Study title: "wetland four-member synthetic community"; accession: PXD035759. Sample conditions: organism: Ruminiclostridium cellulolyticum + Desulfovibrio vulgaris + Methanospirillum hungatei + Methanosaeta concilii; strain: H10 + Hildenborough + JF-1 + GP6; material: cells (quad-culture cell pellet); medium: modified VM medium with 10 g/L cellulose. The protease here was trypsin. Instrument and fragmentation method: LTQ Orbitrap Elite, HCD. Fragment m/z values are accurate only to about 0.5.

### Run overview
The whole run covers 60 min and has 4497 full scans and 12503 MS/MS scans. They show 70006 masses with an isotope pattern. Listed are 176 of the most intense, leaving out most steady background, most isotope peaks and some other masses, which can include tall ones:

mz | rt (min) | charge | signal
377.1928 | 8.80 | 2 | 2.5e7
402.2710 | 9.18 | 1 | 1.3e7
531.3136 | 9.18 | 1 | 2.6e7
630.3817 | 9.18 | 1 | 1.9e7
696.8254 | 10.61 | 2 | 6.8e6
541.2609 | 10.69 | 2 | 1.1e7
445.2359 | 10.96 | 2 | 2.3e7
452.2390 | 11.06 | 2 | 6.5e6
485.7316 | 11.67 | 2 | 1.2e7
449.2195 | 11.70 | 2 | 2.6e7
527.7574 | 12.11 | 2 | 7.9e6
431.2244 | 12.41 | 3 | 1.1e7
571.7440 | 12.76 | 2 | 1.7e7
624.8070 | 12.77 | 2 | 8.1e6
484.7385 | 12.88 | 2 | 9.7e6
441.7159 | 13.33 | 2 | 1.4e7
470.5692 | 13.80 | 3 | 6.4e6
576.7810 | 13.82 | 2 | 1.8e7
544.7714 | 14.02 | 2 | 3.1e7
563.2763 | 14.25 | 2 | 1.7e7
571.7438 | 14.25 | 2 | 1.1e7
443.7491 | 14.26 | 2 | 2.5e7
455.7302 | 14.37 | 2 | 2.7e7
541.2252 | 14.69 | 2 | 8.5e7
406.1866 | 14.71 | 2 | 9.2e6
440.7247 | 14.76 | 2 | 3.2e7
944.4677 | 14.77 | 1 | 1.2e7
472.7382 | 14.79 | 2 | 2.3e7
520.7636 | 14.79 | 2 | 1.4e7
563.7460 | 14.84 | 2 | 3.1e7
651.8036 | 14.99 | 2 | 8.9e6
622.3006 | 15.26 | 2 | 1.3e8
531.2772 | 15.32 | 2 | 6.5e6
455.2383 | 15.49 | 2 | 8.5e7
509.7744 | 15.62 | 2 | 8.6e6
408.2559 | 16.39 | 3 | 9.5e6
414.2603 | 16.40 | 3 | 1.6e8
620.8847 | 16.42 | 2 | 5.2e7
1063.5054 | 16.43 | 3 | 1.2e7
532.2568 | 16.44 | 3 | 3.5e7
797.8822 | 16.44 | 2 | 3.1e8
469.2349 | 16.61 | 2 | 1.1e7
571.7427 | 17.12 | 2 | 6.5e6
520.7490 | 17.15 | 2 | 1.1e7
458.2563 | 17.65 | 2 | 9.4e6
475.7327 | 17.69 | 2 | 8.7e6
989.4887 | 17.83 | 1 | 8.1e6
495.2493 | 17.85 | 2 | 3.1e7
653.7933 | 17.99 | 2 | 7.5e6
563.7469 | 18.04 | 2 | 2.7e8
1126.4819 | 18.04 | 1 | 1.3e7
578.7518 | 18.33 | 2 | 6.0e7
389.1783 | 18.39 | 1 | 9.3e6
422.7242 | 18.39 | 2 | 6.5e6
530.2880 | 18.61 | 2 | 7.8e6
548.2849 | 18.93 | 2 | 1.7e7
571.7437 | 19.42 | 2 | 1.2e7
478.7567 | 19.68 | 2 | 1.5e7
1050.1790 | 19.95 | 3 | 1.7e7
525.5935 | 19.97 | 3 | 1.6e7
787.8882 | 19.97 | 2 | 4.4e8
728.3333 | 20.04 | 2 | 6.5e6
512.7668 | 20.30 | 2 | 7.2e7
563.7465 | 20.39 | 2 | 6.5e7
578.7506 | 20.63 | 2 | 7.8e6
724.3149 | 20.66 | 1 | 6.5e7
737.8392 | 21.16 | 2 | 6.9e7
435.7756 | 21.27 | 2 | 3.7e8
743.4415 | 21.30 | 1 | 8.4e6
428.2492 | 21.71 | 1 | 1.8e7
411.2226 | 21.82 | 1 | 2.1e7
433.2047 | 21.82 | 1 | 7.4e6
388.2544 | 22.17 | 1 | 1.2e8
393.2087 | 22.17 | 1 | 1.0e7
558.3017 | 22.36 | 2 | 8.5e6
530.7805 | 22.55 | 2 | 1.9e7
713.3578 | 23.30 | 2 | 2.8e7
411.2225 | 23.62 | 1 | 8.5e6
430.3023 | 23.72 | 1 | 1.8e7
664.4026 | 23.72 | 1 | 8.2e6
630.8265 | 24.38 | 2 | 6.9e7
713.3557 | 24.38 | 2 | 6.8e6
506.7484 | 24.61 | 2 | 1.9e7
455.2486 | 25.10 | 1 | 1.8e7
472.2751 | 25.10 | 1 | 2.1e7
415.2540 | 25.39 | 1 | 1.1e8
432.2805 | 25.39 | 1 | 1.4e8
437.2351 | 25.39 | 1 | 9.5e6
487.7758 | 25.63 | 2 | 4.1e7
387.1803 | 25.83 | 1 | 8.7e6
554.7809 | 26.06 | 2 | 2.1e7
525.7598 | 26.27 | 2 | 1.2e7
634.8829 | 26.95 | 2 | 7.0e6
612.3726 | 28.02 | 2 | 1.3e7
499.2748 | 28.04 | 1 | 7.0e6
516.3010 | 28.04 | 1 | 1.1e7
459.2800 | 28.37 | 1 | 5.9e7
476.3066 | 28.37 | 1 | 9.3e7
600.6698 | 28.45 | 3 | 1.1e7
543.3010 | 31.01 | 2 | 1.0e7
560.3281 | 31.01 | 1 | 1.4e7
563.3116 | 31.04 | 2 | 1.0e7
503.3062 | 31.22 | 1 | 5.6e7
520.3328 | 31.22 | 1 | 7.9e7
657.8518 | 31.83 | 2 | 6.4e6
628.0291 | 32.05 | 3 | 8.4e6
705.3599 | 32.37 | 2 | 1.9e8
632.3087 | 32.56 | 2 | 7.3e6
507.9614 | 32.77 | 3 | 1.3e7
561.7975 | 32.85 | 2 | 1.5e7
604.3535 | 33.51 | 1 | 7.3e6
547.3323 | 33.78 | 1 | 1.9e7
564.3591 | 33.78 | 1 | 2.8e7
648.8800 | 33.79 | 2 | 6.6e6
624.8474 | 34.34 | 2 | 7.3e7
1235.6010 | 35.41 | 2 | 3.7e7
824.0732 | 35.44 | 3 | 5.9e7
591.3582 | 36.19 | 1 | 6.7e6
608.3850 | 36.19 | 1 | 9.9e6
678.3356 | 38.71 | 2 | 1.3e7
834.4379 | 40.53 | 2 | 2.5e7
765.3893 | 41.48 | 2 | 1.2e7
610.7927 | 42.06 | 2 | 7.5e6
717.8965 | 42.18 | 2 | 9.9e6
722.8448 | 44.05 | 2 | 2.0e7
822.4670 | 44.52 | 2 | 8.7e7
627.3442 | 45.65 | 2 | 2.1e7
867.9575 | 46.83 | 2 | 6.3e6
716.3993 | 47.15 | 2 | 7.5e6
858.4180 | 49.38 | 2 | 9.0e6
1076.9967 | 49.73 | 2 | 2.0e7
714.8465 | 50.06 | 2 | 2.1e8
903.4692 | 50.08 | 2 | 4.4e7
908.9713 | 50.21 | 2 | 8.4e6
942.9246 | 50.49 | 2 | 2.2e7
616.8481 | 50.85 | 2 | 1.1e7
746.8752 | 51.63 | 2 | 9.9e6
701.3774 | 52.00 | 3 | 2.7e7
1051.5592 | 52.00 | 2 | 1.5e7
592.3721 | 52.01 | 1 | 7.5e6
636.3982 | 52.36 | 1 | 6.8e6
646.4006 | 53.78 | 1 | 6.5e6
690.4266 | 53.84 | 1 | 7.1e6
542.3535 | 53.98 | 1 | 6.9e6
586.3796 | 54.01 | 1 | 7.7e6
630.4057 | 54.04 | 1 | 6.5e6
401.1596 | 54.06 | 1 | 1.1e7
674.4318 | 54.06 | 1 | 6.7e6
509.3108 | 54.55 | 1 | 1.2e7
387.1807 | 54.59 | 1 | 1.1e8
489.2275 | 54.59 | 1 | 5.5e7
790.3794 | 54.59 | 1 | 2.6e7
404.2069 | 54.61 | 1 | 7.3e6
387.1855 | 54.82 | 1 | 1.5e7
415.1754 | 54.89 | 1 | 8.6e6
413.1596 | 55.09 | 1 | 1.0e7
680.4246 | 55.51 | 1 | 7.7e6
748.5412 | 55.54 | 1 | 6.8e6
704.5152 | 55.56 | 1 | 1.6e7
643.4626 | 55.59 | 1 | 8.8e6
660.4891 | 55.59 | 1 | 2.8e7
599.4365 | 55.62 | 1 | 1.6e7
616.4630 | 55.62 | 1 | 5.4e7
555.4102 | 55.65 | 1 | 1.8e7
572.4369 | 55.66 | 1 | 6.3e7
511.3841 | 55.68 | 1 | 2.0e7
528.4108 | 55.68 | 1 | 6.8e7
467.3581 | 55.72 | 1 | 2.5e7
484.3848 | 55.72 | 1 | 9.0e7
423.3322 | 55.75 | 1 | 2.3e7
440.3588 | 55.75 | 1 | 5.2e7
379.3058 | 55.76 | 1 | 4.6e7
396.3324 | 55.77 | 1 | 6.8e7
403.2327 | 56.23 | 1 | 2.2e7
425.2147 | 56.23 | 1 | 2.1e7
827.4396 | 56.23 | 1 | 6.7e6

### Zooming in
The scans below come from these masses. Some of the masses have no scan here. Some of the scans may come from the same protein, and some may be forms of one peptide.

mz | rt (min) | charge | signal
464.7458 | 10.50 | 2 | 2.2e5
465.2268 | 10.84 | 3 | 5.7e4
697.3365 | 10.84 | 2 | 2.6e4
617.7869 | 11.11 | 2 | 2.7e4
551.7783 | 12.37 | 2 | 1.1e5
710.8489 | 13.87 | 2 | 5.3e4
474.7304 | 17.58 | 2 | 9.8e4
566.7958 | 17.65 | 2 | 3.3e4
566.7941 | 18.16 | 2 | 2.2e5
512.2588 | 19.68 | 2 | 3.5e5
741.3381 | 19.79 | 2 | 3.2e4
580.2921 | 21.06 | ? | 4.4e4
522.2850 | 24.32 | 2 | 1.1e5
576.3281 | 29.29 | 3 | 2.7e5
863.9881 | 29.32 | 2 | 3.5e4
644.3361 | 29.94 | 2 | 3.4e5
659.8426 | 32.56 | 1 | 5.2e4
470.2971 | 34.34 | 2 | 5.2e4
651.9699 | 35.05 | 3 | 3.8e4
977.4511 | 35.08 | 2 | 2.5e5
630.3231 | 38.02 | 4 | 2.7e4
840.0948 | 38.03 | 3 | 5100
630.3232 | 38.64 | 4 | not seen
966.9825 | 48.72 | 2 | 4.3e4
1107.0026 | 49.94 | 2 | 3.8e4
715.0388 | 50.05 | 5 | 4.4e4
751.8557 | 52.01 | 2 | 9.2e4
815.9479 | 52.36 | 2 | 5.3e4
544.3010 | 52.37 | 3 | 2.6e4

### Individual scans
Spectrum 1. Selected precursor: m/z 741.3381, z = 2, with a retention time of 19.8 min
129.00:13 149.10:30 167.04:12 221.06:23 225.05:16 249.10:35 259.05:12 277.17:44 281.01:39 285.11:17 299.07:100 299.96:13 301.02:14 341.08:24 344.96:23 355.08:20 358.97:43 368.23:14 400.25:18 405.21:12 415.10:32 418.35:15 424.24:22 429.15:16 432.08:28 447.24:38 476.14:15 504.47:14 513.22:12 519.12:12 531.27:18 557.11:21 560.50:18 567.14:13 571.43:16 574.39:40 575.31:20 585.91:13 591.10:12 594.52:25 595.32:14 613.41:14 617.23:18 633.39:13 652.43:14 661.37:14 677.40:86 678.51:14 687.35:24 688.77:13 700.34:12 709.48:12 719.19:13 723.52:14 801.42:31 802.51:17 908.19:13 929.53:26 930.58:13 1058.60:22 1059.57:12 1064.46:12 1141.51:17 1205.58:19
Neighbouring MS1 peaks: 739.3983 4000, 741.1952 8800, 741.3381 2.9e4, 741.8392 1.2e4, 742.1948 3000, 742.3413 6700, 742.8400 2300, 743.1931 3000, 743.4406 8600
Marked peaks: y(4) 418.35, y(5) 574.39, y(6) 687.35, y(7) 801.42, y(8) 929.53, y(9) 1058.60, y(10) 1205.58, b(2) 277.17, b(3) 424.24, b(8) 1064.46, y(4)-H2O 400.25, b(2)-H2O 259.05, a(2) 249.10, y(5) M+1 575.31, y(7) M+1 802.51, y(8) M+1 930.58, y(9) M+1 1059.57
Proposed peptide: FEM(ox)EQNLRQGVD
Probability correct: 0.99

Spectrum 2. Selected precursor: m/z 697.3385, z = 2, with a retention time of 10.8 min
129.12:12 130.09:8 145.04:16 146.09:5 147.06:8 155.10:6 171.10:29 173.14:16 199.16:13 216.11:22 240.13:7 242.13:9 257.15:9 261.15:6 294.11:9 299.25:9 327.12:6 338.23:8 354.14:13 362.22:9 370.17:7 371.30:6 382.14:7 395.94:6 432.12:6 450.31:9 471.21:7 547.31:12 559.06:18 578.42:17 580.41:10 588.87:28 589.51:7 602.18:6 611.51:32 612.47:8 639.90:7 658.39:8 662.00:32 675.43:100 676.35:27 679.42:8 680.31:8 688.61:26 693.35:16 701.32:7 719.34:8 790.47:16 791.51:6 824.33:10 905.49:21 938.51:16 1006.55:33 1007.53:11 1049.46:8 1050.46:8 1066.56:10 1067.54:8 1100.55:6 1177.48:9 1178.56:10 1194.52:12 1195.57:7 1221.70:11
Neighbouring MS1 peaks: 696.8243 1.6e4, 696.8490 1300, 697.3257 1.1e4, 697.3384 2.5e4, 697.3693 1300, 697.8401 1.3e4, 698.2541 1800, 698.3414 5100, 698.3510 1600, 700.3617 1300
Marked peaks: y(1) 147.06, y(2) 294.11, y(3) 450.31, y(4) 578.42, y(5) 675.43, y(6) 790.47, y(6)++ 395.94, y(7) 905.49, y(8) 1006.55, y(10) 1221.70, y(10)++ 611.51, y(11)++ 662.00, b(2) 173.14, b(7) 719.34, b(10) 1100.55, y(1)-H2O 129.12, y(5)-NH3 658.39, b(2)-H2O 155.10, b(3)-H2O 242.13, b(4)-H2O 370.17, b(5)-H2O 471.21, b(7)-H2O 701.32, a(2) 145.04, precursor-H2O++ 688.61, y(5) M+1 676.35, y(6) M+1 791.51, y(8) M+1 1007.53
Proposed peptide: ATSQTDDPQRFK
Probability correct: 0.99

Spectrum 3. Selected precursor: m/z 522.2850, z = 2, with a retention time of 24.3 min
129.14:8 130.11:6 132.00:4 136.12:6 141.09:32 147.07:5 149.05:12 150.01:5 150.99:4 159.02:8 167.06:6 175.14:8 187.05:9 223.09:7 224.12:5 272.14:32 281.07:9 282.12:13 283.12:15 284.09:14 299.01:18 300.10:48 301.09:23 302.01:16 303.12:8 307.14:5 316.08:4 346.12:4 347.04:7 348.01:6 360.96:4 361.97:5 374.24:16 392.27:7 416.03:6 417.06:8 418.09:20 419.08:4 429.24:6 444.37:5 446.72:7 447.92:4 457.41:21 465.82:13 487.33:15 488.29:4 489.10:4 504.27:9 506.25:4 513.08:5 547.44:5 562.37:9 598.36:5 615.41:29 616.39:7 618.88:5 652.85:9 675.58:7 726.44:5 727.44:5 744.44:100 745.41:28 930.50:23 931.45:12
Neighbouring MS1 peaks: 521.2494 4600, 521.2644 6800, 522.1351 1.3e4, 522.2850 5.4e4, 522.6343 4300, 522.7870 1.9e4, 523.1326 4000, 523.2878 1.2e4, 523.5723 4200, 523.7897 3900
Marked peaks: y(1) 175.14, y(3) 374.24, y(4) 487.33, y(5) 615.41, y(6) 744.44, y(7) 930.50, y(7)++ 465.82, b(2) 300.10, b(3) 429.24, y(5)-NH3 598.36, y(6)-H2O 726.44, b(2)-H2O 282.12, a(2) 272.14, Imm-W 159.02, y(4) M+1 488.29, y(5) M+1 616.39, y(6) M+1 745.41, y(7) M+1 931.45
Proposed peptide: IWEQIAQR
Probability correct: 0.99

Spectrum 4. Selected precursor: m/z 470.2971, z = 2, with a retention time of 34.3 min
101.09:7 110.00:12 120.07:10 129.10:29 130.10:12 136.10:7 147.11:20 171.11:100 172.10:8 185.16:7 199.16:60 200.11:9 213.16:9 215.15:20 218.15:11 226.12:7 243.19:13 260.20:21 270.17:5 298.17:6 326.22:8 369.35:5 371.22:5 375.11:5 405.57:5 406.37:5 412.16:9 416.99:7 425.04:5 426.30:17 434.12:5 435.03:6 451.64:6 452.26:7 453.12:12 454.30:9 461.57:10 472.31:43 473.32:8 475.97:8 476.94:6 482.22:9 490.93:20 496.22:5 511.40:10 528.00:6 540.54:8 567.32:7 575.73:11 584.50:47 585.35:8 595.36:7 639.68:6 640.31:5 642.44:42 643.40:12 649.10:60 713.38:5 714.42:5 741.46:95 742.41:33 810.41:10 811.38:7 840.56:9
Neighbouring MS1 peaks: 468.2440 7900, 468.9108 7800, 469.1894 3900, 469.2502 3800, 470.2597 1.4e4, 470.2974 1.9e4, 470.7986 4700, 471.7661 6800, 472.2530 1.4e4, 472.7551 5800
Marked peaks: y(1) 147.11, y(2) 260.20, y(3) 375.11, y(4) 472.31, y(5) 585.35, y(6) 642.44, y(7) 741.46, y(7)++ 371.22, y(8) 840.56, b(2) 199.16, b(3) 298.17, y(1)-H2O 129.10, y(2)-NH3 243.19, y(5)-H2O 567.32, a(2) 171.11, a(3) 270.17, precursor-H2O++ 461.57, y(4) M+1 473.32, y(6) M+1 643.40, y(7) M+1 742.41
Proposed peptide: VVVGLPDIK
Probability correct: 0.99

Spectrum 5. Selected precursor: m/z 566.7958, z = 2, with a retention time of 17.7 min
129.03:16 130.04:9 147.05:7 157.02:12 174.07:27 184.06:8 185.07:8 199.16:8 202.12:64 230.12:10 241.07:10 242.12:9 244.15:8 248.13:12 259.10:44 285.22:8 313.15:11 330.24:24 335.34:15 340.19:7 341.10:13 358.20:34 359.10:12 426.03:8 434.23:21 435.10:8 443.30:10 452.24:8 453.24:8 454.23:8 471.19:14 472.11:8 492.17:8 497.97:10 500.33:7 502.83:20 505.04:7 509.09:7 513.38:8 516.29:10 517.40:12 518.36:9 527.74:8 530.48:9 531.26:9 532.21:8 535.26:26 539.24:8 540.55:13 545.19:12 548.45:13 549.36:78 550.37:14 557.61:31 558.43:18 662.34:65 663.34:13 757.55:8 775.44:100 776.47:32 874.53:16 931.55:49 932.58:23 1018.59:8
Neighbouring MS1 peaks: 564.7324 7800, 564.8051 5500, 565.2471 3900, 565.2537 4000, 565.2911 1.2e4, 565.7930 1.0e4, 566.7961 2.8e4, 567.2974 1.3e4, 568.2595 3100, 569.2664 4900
Marked peaks: y(1) 147.05, y(2) 248.13, y(4) 434.23, y(5) 549.36, y(6) 662.34, y(7) 775.44, y(8) 874.53, y(9) 931.55, y(10) 1018.59, b(2) 202.12, b(3) 259.10, b(4) 358.20, b(5) 471.19, y(1)-H2O 129.03, y(2)-H2O 230.12, y(5)-H2O 531.26, y(7)-H2O 757.55, b(2)-H2O 184.06, b(2)-NH3 185.07, b(3)-H2O 241.07, b(4)-H2O 340.19, b(4)-NH3 341.10, b(5)-NH3 454.23, a(2) 174.07, a(4) 330.24, a(5) 443.30, precursor-H2O++ 557.61, b(4) M+1 359.10, y(4) M+1 435.10, y(5) M+1 550.37, y(6) M+1 663.34, y(7) M+1 776.47, y(9) M+1 932.58
Proposed peptide: NSGVLLDGETK
Probability correct: 0.99

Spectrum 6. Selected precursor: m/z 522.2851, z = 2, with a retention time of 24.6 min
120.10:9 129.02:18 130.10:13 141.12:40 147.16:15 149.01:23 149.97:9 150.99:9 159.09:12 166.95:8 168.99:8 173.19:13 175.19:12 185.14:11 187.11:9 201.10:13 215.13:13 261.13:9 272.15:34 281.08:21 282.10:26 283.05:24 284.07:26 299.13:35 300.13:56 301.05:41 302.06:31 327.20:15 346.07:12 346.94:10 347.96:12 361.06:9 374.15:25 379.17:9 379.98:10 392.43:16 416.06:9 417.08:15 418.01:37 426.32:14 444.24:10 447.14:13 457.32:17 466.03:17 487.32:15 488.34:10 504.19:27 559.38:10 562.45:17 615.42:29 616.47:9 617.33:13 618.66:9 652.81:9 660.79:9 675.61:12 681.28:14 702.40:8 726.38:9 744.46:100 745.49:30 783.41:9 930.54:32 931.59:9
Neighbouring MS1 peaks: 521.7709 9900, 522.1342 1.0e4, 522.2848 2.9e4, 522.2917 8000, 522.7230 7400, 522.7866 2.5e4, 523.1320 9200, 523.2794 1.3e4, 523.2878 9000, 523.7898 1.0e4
Same precursor as scan 3 and at about the same time. The peaks in common include that scan's b(2), y(1), y(3), y(4), y(5), y(6), y(7) and y(7)++.
Marked peaks: y(1) 175.19, y(3) 374.15, y(4) 487.32, y(5) 615.42, y(6) 744.46, y(7) 930.54, y(7)++ 466.03, b(2) 300.13, a(2) 272.15, Imm-W 159.09, y(5) M+1 616.47, y(6) M+1 745.49, y(7) M+1 931.59
Proposed peptide: IWEQIAQR
Probability correct: 0.99

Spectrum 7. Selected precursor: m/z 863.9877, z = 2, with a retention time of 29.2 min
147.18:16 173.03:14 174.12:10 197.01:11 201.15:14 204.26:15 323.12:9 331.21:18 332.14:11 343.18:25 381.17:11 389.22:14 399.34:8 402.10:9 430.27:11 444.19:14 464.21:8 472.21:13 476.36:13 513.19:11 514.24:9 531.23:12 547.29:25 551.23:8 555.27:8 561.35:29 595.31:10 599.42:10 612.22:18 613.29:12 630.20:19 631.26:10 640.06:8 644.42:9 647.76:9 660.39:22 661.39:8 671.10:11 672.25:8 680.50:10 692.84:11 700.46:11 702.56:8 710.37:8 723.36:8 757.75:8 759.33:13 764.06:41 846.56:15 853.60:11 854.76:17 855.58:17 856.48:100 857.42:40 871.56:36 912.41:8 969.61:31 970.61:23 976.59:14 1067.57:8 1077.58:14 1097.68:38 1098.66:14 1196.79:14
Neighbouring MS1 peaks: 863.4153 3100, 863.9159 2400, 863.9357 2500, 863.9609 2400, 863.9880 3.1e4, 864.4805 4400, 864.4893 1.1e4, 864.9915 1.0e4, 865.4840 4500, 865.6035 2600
Marked peaks: y(1) 147.18, y(2) 204.26, y(5) 389.22, y(6) 476.36, y(7) 547.29, y(8) 660.39, y(9) 759.33, y(10) 856.48, y(11) 969.61, y(12) 1097.68, y(13) 1196.79, y(16)++ 764.06, b(2) 201.15, b(5) 531.23, b(6) 630.20, b(8) 871.56, b(10) 1067.57, b(5)-H2O 513.19, b(6)-H2O 612.22, b(6) M+1 631.26, y(8) M+1 661.39, y(10) M+1 857.42, y(11) M+1 970.61, y(12) M+1 1098.66
Proposed peptide: TVSENVKIPVIASGGAGK
Probability correct: 0.99

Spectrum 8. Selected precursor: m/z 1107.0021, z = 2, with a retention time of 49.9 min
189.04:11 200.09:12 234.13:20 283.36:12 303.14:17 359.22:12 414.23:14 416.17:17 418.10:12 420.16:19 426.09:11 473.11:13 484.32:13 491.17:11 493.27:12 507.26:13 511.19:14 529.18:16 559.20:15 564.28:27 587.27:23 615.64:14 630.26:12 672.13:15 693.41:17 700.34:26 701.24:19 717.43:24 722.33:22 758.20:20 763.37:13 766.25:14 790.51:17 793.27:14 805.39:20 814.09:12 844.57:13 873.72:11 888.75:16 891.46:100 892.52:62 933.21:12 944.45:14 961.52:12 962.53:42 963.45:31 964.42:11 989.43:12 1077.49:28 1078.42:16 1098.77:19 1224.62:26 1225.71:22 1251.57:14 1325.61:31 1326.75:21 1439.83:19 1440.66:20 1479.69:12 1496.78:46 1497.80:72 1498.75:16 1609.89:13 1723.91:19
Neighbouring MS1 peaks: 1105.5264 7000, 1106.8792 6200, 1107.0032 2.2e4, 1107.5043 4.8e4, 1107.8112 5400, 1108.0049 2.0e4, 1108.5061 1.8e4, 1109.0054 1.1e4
Marked peaks: y(2) 234.13, y(3) 420.16, y(4) 507.26, y(5) 564.28, y(6) 693.41, y(8) 891.46, y(9) 962.53, y(10) 1077.49, y(11) 1224.62, y(12) 1325.61, y(13) 1439.83, y(14) 1496.78, y(15) 1609.89, y(15)++ 805.39, y(16) 1723.91, b(2) 189.04, b(4) 359.22, b(7) 717.43, b(10) 989.43, b(12) 1251.57, y(9)-H2O 944.45, y(14)-NH3 1479.69, b(6)-NH3 587.27, b(7)-NH3 700.34, a(10) 961.52, y(8) M+1 892.52, y(9) M+1 963.45, y(10) M+1 1078.42, y(11) M+1 1225.71, y(12) M+1 1326.75, y(13) M+1 1440.66
Proposed peptide: MGIGMNLGNTFDAPTEGSWSK
Probability correct: 0.99

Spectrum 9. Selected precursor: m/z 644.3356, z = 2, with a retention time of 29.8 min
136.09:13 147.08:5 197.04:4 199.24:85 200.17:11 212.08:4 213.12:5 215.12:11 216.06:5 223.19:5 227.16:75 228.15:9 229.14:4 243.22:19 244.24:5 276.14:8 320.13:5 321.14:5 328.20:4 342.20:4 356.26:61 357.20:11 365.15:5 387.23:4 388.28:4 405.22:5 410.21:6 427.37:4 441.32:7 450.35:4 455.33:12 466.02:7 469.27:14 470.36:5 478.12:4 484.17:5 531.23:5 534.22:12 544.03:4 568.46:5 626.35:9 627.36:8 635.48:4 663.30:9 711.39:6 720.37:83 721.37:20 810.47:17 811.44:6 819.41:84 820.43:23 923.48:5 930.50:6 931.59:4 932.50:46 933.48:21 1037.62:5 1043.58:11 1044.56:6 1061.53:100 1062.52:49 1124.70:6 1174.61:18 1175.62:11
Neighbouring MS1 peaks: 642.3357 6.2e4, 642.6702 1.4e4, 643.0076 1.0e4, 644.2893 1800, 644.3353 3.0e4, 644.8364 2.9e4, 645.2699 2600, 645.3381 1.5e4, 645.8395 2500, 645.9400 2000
Marked peaks: y(1) 147.08, y(2) 276.14, y(3) 405.22, y(4) 534.22, y(5) 663.30, y(6) 720.37, y(7) 819.41, y(7)++ 410.21, y(8) 932.50, y(9) 1061.53, y(9)++ 531.23, y(10) 1174.61, b(2) 227.16, b(3) 356.26, b(4) 469.27, b(5) 568.46, y(3)-H2O 387.23, y(9)-H2O 1043.58, a(2) 199.24, a(3) 328.20, a(4) 441.32, precursor-H2O++ 635.48, b(3) M+1 357.20, b(4) M+1 470.36, y(6) M+1 721.37, y(7) M+1 820.43, y(8) M+1 933.48, y(9) M+1 1062.52, y(10) M+1 1175.62
Proposed peptide: ILEIVGEEEEK
Probability correct: 0.99

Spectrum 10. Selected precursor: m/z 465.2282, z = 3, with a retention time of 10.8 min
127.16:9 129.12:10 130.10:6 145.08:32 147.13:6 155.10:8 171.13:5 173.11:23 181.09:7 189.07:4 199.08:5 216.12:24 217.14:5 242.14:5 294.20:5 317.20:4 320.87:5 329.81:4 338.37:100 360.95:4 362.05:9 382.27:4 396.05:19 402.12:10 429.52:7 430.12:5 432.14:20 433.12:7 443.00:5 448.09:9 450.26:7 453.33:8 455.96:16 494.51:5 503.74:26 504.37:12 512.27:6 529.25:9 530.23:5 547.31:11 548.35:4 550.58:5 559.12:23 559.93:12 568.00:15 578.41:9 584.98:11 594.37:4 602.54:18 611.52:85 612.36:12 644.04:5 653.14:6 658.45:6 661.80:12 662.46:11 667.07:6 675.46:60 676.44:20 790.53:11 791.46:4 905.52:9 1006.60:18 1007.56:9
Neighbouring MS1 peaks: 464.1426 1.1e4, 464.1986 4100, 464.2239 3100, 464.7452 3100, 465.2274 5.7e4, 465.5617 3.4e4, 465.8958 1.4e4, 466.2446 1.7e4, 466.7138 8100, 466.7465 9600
Same neutral mass as scan 2, at another charge and at about the same time. Recurring here: scan 2's y(4), y(5), y(6), y(6)++, y(7), y(8), y(10)++ and y(11)++.
Marked peaks: y(1) 147.13, y(2) 294.20, y(3) 450.26, y(4) 578.41, y(5) 675.46, y(5)++ 338.37, y(6) 790.53, y(6)++ 396.05, y(7) 905.52, y(7)++ 453.33, y(8) 1006.60, y(8)++ 503.74, y(9)++ 568.00, y(10)++ 611.52, y(11)++ 661.80, b(2) 173.11, y(1)-H2O 129.12, y(5)-NH3 658.45, y(10)-H2O++ 602.54, b(2)-H2O 155.10, b(3)-H2O 242.14, a(2) 145.08, y(5) M+1 676.44, y(6) M+1 791.46, y(8) M+1 1007.56
Proposed peptide: ATSQTDDPQRFK
Probability correct: 0.99

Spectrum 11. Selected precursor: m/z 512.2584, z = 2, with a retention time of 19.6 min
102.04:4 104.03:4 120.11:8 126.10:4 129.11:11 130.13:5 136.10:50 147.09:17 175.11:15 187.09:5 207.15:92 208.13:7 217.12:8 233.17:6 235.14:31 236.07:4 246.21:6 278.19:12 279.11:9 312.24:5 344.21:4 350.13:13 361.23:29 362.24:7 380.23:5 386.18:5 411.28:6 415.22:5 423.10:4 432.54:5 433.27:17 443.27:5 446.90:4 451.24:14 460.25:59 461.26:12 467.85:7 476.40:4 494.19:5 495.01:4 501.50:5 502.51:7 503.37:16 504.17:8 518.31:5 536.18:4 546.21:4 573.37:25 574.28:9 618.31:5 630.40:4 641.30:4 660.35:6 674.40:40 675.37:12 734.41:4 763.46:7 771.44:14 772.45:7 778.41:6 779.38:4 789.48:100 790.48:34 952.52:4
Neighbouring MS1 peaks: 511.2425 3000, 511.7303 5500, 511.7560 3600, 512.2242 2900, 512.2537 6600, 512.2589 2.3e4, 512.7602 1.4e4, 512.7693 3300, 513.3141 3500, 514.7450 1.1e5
Marked peaks: y(1) 175.11, y(3) 361.23, y(4) 460.25, y(5) 573.37, y(6) 674.40, y(7) 789.48, y(8) 952.52, b(2) 235.14, b(3) 350.13, b(4) 451.24, y(3)-NH3 344.21, y(4)-NH3 443.27, y(5)-H2O++ 278.19, y(7)-H2O 771.44, b(2)-H2O 217.12, b(4)-H2O 433.27, b(5)-H2O 546.21, a(2) 207.15, precursor-H2O++ 503.37, Imm-Y 136.10, y(3) M+1 362.24, y(4) M+1 461.26, y(5) M+1 574.28, y(6) M+1 675.37, y(7) M+1 790.48
Proposed peptide: AYDTIVGER
Probability correct: 0.99

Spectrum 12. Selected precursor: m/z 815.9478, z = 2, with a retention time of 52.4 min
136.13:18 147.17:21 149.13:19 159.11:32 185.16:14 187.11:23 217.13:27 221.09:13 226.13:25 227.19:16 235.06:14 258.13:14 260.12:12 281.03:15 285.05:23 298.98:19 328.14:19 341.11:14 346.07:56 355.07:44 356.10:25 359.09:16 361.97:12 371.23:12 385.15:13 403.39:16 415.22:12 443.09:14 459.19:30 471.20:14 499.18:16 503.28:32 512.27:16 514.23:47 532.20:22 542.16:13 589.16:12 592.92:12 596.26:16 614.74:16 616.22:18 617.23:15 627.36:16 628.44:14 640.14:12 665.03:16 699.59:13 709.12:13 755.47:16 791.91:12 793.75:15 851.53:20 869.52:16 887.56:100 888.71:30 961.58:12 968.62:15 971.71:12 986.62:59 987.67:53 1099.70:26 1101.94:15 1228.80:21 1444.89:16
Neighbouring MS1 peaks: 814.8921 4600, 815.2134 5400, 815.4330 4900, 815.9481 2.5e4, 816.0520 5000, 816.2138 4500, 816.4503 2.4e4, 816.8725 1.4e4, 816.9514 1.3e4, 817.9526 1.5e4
Marked peaks: y(1) 147.17, y(2) 260.12, y(4) 503.28, y(8) 887.56, y(9) 986.62, y(10) 1099.70, y(11) 1228.80, y(13) 1444.89, b(2) 187.11, b(5) 532.20, y(3)-NH3 371.23, y(8)-H2O 869.52, y(9)-H2O 968.62, b(4)-H2O 385.15, b(5)-H2O 514.23, b(6)-H2O 627.36, a(2) 159.11, y(8) M+1 888.71
Proposed peptide: SVSEEIVGTLLDQIK
Probability correct: 0.99

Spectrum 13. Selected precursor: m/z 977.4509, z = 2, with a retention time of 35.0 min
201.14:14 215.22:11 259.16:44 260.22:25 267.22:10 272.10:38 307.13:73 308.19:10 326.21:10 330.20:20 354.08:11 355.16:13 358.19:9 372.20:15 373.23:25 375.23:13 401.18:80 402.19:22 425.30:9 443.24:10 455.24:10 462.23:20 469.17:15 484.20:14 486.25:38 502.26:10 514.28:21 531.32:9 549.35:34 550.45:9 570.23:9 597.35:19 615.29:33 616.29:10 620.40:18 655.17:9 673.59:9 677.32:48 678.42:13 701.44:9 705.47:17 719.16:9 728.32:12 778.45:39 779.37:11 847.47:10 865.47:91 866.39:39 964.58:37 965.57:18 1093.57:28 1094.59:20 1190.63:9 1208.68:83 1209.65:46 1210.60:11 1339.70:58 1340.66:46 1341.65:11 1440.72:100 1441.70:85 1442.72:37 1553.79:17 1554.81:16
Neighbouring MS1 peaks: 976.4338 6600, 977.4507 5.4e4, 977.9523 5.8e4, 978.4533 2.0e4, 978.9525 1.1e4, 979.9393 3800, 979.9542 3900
Marked peaks: y(2) 260.22, y(3) 375.23, y(4) 462.23, y(5) 549.35, y(6) 620.40, y(7) 677.32, y(8) 778.45, y(9) 865.47, y(10) 964.58, y(11) 1093.57, y(12) 1208.68, y(13) 1339.70, y(14) 1440.72, y(15) 1553.79, b(3) 272.10, b(4) 401.18, b(5) 514.28, b(6) 615.29, y(3)-NH3 358.19, y(5)-H2O 531.32, y(9)-H2O 847.47, y(12)-H2O 1190.63, b(6)-H2O 597.35, b(7)-H2O 728.32, a(4) 373.23, a(5) 486.25, b(4) M+1 402.19, y(5) M+1 550.45, b(6) M+1 616.29, y(7) M+1 678.42, y(8) M+1 779.37, y(9) M+1 866.39, y(10) M+1 965.57, y(11) M+1 1094.59, y(12) M+1 1209.65, y(13) M+1 1340.66, y(14) M+1 1441.70, y(15) M+1 1554.81
Proposed peptide: AAEEITMDEVSTGASSDLK
Probability correct: 0.99

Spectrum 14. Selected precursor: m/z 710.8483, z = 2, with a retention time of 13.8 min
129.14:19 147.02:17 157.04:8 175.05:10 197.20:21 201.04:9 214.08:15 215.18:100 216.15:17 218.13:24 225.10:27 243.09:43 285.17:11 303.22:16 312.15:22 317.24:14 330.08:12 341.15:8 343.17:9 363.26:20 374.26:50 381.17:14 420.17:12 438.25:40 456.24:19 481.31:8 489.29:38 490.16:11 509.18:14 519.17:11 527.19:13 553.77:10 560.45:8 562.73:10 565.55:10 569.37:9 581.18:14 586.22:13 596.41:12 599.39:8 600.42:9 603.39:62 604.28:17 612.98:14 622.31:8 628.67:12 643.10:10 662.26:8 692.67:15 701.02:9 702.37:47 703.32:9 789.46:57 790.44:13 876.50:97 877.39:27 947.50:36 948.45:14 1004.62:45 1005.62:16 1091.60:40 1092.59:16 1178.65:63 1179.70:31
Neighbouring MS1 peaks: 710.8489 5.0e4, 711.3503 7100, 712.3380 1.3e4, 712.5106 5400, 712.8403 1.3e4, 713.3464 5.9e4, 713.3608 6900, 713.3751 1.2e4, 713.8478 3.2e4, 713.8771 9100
Marked peaks: y(1) 147.02, y(2) 218.13, y(3) 317.24, y(4) 374.26, y(5) 489.29, y(6) 603.39, y(7) 702.37, y(8) 789.46, y(9) 876.50, y(10) 947.50, y(11) 1004.62, y(12) 1091.60, y(13) 1178.65, b(2) 243.09, b(3) 330.08, y(1)-H2O 129.14, b(2)-H2O 225.10, b(3)-H2O 312.15, b(5)-H2O 456.24, b(6)-H2O 527.19, a(2) 215.18, y(5) M+1 490.16, y(6) M+1 604.28, y(7) M+1 703.32, y(8) M+1 790.44, y(9) M+1 877.39, y(10) M+1 948.45, y(11) M+1 1005.62, y(12) M+1 1092.59, y(13) M+1 1179.70
Proposed peptide: ELSSGASSVNDGVAK
Probability correct: 0.99

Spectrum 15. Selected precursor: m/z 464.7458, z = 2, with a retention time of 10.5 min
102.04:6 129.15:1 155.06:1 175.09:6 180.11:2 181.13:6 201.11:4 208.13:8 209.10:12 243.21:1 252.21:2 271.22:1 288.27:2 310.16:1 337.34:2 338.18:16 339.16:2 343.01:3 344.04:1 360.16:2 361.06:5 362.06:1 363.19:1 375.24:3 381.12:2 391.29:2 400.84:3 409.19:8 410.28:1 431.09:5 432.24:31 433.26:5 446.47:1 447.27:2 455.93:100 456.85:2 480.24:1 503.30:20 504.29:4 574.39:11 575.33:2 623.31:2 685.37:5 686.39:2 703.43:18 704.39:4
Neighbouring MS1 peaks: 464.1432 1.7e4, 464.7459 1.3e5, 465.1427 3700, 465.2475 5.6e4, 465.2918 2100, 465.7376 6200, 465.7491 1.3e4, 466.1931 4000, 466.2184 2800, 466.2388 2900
Marked peaks: y(1) 175.09, y(2) 288.27, y(3) 375.24, y(4) 432.24, y(5) 503.30, y(6) 574.39, y(7) 703.43, y(8)++ 400.84, y(7)-H2O 685.37, b(2)-H2O 208.13, b(2)-NH3 209.10, b(3)-NH3 338.18, b(4)-NH3 409.19, precursor-H2O++ 455.93, b(4)-NH3 M+1 410.28, y(4) M+1 433.26, y(5) M+1 504.29, y(6) M+1 575.33, y(7) M+1 704.39
Proposed peptide: QPEAAGSIR
Probability correct: 0.99

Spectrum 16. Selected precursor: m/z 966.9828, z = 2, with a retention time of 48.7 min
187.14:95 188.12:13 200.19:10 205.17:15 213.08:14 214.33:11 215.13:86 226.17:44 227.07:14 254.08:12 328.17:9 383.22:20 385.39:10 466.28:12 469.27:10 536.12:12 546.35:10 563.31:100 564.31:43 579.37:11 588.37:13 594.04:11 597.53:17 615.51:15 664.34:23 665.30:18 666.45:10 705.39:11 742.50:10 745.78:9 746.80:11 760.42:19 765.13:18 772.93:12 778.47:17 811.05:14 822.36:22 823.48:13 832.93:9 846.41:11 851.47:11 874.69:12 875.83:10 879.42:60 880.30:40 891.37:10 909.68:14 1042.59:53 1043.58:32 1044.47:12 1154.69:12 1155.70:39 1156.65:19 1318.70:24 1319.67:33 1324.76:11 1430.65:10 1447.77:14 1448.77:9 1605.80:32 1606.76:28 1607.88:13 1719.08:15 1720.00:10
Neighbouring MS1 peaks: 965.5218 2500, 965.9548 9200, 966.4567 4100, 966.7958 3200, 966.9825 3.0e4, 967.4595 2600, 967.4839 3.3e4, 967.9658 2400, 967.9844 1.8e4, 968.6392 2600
Marked peaks: y(4) 466.28, y(5) 563.31, y(6) 664.34, y(8) 822.36, y(9) 879.42, y(10) 1042.59, y(11) 1155.70, y(12) 1318.70, y(13) 1447.77, y(15) 1605.80, b(2) 215.13, b(3) 328.17, b(4) 385.39, b(6) 615.51, b(7) 778.47, y(5)-NH3 546.35, y(13)-NH3 1430.65, b(5)-NH3 469.27, b(7)-H2O 760.42, a(2) 187.14, y(5) M+1 564.31, y(8) M+1 823.48, y(9) M+1 880.30, y(10) M+1 1043.58, y(11) M+1 1156.65, y(13) M+1 1448.77, y(15) M+1 1606.76
Proposed peptide: TLLGTEYLYGGTTPKGFD
Probability correct: 0.99

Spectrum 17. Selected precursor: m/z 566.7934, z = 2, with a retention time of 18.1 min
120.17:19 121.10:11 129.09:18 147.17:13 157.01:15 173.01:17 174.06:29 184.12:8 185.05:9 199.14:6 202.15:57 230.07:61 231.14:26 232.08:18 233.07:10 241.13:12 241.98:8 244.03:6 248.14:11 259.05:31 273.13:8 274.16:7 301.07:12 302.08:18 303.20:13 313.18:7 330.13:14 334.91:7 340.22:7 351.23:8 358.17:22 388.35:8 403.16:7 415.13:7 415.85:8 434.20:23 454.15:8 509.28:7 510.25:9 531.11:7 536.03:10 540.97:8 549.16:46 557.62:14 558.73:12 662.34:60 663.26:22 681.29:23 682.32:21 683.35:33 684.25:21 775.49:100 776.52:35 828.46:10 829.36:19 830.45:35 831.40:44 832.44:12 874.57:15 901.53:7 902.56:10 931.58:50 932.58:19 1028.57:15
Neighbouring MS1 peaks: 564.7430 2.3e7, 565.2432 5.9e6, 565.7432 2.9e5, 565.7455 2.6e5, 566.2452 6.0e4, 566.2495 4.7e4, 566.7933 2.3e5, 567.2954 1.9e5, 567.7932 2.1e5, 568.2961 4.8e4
Same precursor as scan 5 and at about the same time. Shared peaks include that scan's y(1), y(2), y(4), y(5), y(6), y(7), y(8) and y(9).
Marked peaks: y(1) 147.17, y(2) 248.14, y(4) 434.20, y(5) 549.16, y(6) 662.34, y(7) 775.49, y(7)++ 388.35, y(8) 874.57, y(9) 931.58, b(2) 202.15, b(3) 259.05, b(4) 358.17, y(1)-H2O 129.09, y(5)-H2O 531.11, b(2)-H2O 184.12, b(2)-NH3 185.05, b(3)-H2O 241.13, b(4)-H2O 340.22, b(5)-NH3 454.15, b(7)-H2O 681.29, a(2) 174.06, a(4) 330.13, precursor-H2O++ 557.62, y(6) M+1 663.26, y(7) M+1 776.52, y(9) M+1 932.58
Proposed peptide: NSGVLLDGETK
Probability correct: 0.99

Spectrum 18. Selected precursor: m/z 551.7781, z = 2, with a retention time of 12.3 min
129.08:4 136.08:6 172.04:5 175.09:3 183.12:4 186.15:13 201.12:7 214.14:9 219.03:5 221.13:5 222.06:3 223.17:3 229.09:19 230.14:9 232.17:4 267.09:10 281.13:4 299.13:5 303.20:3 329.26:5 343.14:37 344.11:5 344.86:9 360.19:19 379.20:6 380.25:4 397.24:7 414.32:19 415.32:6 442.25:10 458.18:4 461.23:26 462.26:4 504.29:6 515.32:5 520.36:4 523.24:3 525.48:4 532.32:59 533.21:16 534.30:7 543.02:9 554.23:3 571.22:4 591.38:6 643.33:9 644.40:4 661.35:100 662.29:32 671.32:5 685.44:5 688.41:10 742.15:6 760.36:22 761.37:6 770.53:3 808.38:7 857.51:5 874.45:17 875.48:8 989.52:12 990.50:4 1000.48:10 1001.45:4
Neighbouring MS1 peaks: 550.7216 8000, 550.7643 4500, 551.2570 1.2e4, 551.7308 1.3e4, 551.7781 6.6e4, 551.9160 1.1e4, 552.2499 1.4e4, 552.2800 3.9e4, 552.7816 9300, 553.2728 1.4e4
Marked peaks: y(1) 175.09, y(2) 232.17, y(3) 303.20, y(4) 360.19, y(5) 461.23, y(6) 532.32, y(7) 661.35, y(8) 760.36, y(9) 874.45, y(10) 989.52, b(2) 229.09, b(3) 343.14, b(4) 442.25, b(5) 571.22, y(2)-H2O 214.14, y(6)-NH3 515.32, y(7)-H2O 643.33, y(9)-NH3 857.51, b(5)-NH3 554.23, a(2) 201.12, a(4) 414.32, precursor-H2O++ 543.02, y(5) M+1 462.26, y(6) M+1 533.21, y(7)-H2O M+1 644.40, y(7) M+1 662.29, y(8) M+1 761.37, y(9) M+1 875.48, y(10) M+1 990.50
Proposed peptide: LDNVEATGAGR
Probability correct: 0.99

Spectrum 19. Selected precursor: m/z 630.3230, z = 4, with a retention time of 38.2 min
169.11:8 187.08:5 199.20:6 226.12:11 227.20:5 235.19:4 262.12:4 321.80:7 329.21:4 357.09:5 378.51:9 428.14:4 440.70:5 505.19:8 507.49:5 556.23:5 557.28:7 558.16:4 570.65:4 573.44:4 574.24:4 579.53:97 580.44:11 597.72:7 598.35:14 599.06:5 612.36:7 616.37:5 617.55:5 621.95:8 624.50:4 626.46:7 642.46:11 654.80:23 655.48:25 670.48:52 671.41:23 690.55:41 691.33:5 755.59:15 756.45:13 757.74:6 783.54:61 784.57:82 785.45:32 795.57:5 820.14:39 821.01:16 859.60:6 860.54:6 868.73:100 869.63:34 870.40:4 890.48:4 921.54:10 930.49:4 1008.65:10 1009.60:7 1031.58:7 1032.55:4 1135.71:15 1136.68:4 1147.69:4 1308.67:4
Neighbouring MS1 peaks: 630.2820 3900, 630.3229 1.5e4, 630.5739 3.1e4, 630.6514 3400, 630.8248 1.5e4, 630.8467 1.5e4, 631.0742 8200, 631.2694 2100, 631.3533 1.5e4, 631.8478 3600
Marked peaks: y(2) 262.12, y(5) 616.37, y(8) 930.49, y(9) 1031.58, y(12) 1308.67, y(13)++ 690.55, y(15)++ 784.57, y(16)++ 820.14, y(17)++ 868.73, y(17)+++ 579.53, b(5) 557.28, b(6) 670.48, b(7) 783.54, b(10) 1008.65, a(2) 187.08, a(6) 642.46, y(12)++ or y(19)+++ 654.80, b(6) M+1 671.41, b(10) M+1 1009.60, y(9) M+1 1032.55
Proposed peptide: VDRVSIIPAGMAGGYTASRPQEDK
Probability correct: 0.99

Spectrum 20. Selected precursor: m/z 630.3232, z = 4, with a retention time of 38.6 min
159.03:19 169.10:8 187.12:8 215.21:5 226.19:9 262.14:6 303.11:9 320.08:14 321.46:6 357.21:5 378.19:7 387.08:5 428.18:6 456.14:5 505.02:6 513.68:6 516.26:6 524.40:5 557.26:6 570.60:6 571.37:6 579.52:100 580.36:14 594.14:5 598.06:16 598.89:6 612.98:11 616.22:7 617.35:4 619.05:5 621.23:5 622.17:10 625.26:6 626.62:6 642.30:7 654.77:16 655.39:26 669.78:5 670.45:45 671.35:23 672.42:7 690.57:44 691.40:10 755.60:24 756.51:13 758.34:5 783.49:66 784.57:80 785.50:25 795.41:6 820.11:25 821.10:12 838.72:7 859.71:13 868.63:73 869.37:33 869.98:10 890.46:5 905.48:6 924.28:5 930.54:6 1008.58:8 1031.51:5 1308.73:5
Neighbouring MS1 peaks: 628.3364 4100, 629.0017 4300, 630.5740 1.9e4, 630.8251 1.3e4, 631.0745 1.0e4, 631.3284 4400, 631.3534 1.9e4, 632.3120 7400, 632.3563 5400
The same precursor as scan 19 and at about the same time. The peaks in common include that scan's y(8), y(9), y(12), y(13)++, y(15)++, y(16)++, y(17)++ and y(17)+++.
Marked peaks: y(2) 262.14, y(5) 616.22, y(8) 930.54, y(9) 1031.51, y(9)++ 516.26, y(10)++ 598.06, y(12) 1308.73, y(13)++ 690.57, y(15)++ 784.57, y(16)++ 820.11, y(17)++ 868.63, y(17)+++ 579.52, b(2) 215.21, b(5) 557.26, b(6) 670.45, b(7) 783.49, b(10) 1008.58, b(10)++ 505.02, b(11)++ 570.60, a(2) 187.12, y(12)++ or y(19)+++ 654.77, y(7) or y(17)-H2O++ 859.71, b(6) M+1 671.35
Proposed peptide: VDRVSIIPAGMAGGYTASRPQEDK
Probability correct: 0.99

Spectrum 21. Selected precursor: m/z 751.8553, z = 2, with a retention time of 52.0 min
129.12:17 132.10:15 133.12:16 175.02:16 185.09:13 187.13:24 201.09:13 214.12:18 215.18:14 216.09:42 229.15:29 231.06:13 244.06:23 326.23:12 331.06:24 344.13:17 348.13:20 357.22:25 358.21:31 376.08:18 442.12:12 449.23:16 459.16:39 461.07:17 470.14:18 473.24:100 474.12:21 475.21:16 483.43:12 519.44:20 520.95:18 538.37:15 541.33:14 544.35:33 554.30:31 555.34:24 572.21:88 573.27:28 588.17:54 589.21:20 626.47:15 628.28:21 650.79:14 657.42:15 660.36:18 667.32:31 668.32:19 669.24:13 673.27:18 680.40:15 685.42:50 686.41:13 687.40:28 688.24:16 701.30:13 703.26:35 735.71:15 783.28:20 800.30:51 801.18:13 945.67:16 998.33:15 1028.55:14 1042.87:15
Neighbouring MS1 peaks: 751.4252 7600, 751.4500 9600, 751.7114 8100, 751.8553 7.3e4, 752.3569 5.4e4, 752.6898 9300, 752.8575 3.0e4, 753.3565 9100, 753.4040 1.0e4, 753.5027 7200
Marked peaks: y(1) 132.10, y(2) 231.06, y(4) 475.21, y(6) 703.26, b(2) 216.09, b(3) 331.06, b(4) 459.16, b(5) 572.21, b(6) 685.42, b(7) 800.30, b(9) 1028.55, y(5)-H2O 588.17, b(4)-NH3 442.12, b(5)-H2O 554.30, b(6)-H2O 667.32, b(7)-NH3 783.28, b(5) M+1 573.27, y(5)-H2O M+1 589.21, b(6) M+1 686.41, b(7) M+1 801.18
Proposed peptide: SQDQLLDPMEDVI
Probability correct: 0.99

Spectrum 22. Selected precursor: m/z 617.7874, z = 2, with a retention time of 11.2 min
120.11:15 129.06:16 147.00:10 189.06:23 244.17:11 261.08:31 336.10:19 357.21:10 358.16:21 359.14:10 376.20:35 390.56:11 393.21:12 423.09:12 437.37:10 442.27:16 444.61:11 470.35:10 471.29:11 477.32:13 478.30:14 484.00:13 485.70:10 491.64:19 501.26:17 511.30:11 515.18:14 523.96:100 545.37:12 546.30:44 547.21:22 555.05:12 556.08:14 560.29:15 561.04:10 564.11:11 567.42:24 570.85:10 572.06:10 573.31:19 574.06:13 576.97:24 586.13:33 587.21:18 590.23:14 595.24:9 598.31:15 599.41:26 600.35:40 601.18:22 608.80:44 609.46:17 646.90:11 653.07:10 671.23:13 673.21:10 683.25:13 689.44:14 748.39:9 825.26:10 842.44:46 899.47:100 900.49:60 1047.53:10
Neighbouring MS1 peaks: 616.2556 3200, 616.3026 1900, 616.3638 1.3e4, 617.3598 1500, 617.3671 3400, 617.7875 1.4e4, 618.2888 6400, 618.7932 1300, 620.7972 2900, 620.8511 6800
Marked peaks: y(1) 147.00, y(2) 261.08, y(3) 376.20, y(5) 546.30, y(8) 842.44, y(9) 899.47, y(10)++ 523.96, y(11)++ 567.42, b(2) 189.06, b(3) 336.10, b(4) 393.21, y(1)-H2O 129.06, y(2)-NH3 244.17, y(3)-H2O 358.16, y(4)-H2O 471.29, b(7)-H2O 671.23, a(6) 590.23, y(6)-NH3 or b(6)-H2O 600.35, precursor-H2O++ 608.80, y(9) M+1 900.49
Proposed peptide: TSM(ox)GPQAGLDNK
Probability correct: 0.90

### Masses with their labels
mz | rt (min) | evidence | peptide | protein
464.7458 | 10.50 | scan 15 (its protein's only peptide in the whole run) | QPEAAGSIR | atpE (rests on one peptide)
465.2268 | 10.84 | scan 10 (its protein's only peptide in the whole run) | ATSQTDDPQRFK | rimM (rests on one peptide)
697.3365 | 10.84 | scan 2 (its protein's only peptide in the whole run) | ATSQTDDPQRFK | rimM (rests on one peptide)
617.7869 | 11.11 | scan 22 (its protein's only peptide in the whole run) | TSM(ox)GPQAGLDNK | Uncharacterized protein (F4BYZ5) (rests on one peptide)
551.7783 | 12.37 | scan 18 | LDNVEATGAGR | Iron-sulfur cluster-binding protein (Q726S3)
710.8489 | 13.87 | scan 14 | ELSSGASSVNDGVAK | YhgE/Pip C-terminal domain protein (B8I3G5)
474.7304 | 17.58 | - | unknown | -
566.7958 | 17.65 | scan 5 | NSGVLLDGETK | YhgE/Pip C-terminal domain protein (B8I3G5)
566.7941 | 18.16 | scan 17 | NSGVLLDGETK | YhgE/Pip C-terminal domain protein (B8I3G5)
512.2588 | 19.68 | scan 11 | AYDTIVGER | ABC transporter related (B8I2X7)
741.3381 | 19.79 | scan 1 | FEM(ox)EQNLRQGVD | KRT9 of Homo sapiens (or a close relative), a contaminant
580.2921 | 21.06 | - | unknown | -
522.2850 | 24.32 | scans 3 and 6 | IWEQIAQR | celCCD
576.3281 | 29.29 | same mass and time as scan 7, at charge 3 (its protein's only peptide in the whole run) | TVSENVKIPVIASGGAGK | hisF (rests on one peptide)
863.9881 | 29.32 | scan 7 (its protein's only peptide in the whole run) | TVSENVKIPVIASGGAGK | hisF (rests on one peptide)
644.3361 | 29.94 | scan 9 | ILEIVGEEEEK | ABC transporter related (B8I2X7)
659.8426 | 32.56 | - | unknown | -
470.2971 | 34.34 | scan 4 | VVVGLPDIK | ftsH
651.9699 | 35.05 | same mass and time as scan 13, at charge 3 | AAEEITMDEVSTGASSDLK | ftsH
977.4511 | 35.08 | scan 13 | AAEEITMDEVSTGASSDLK | ftsH
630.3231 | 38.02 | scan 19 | VDRVSIIPAGMAGGYTASRPQEDK | ftsH
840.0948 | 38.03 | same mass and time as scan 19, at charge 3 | VDRVSIIPAGMAGGYTASRPQEDK | ftsH
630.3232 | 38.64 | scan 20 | VDRVSIIPAGMAGGYTASRPQEDK | ftsH
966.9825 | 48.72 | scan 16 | TLLGTEYLYGGTTPKGFD | NLP/P60 protein (B8I439)
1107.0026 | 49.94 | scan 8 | MGIGMNLGNTFDAPTEGSWSK | celCCD
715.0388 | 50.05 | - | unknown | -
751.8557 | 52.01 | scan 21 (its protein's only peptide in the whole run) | SQDQLLDPMEDVI | DUF2344 domain-containing protein (B8I174) (rests on one peptide)
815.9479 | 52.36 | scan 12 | SVSEEIVGTLLDQIK | YhgE/Pip C-terminal domain protein (B8I3G5)
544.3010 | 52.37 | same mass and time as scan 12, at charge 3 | SVSEEIVGTLLDQIK | YhgE/Pip C-terminal domain protein (B8I3G5)

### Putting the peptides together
- Scans 3, 6 and 8: 2 peptides of Endoglucanase D (celCCD, P25472). These scans cover residues 35-55 and 137-144 of its 584 residues.
- Scans 4, 13, 19 and 20: 3 peptides of ATP-dependent zinc metalloprotease FtsH (ftsH, B8I4B9). These scans cover residues 329-337, 443-466 and 486-504 of its 619 residues.
- Scans 5, 12, 14 and 17: 3 peptides of YhgE/Pip C-terminal domain protein (Ccel_1960, B8I3G5). These scans cover residues 151-165, 434-448 and 466-476 of its 737 residues.
- Scans 9 and 11: 2 peptides of ABC transporter related (Ccel_1769, B8I2X7). These scans cover residues 334-344 and 485-493 of its 614 residues.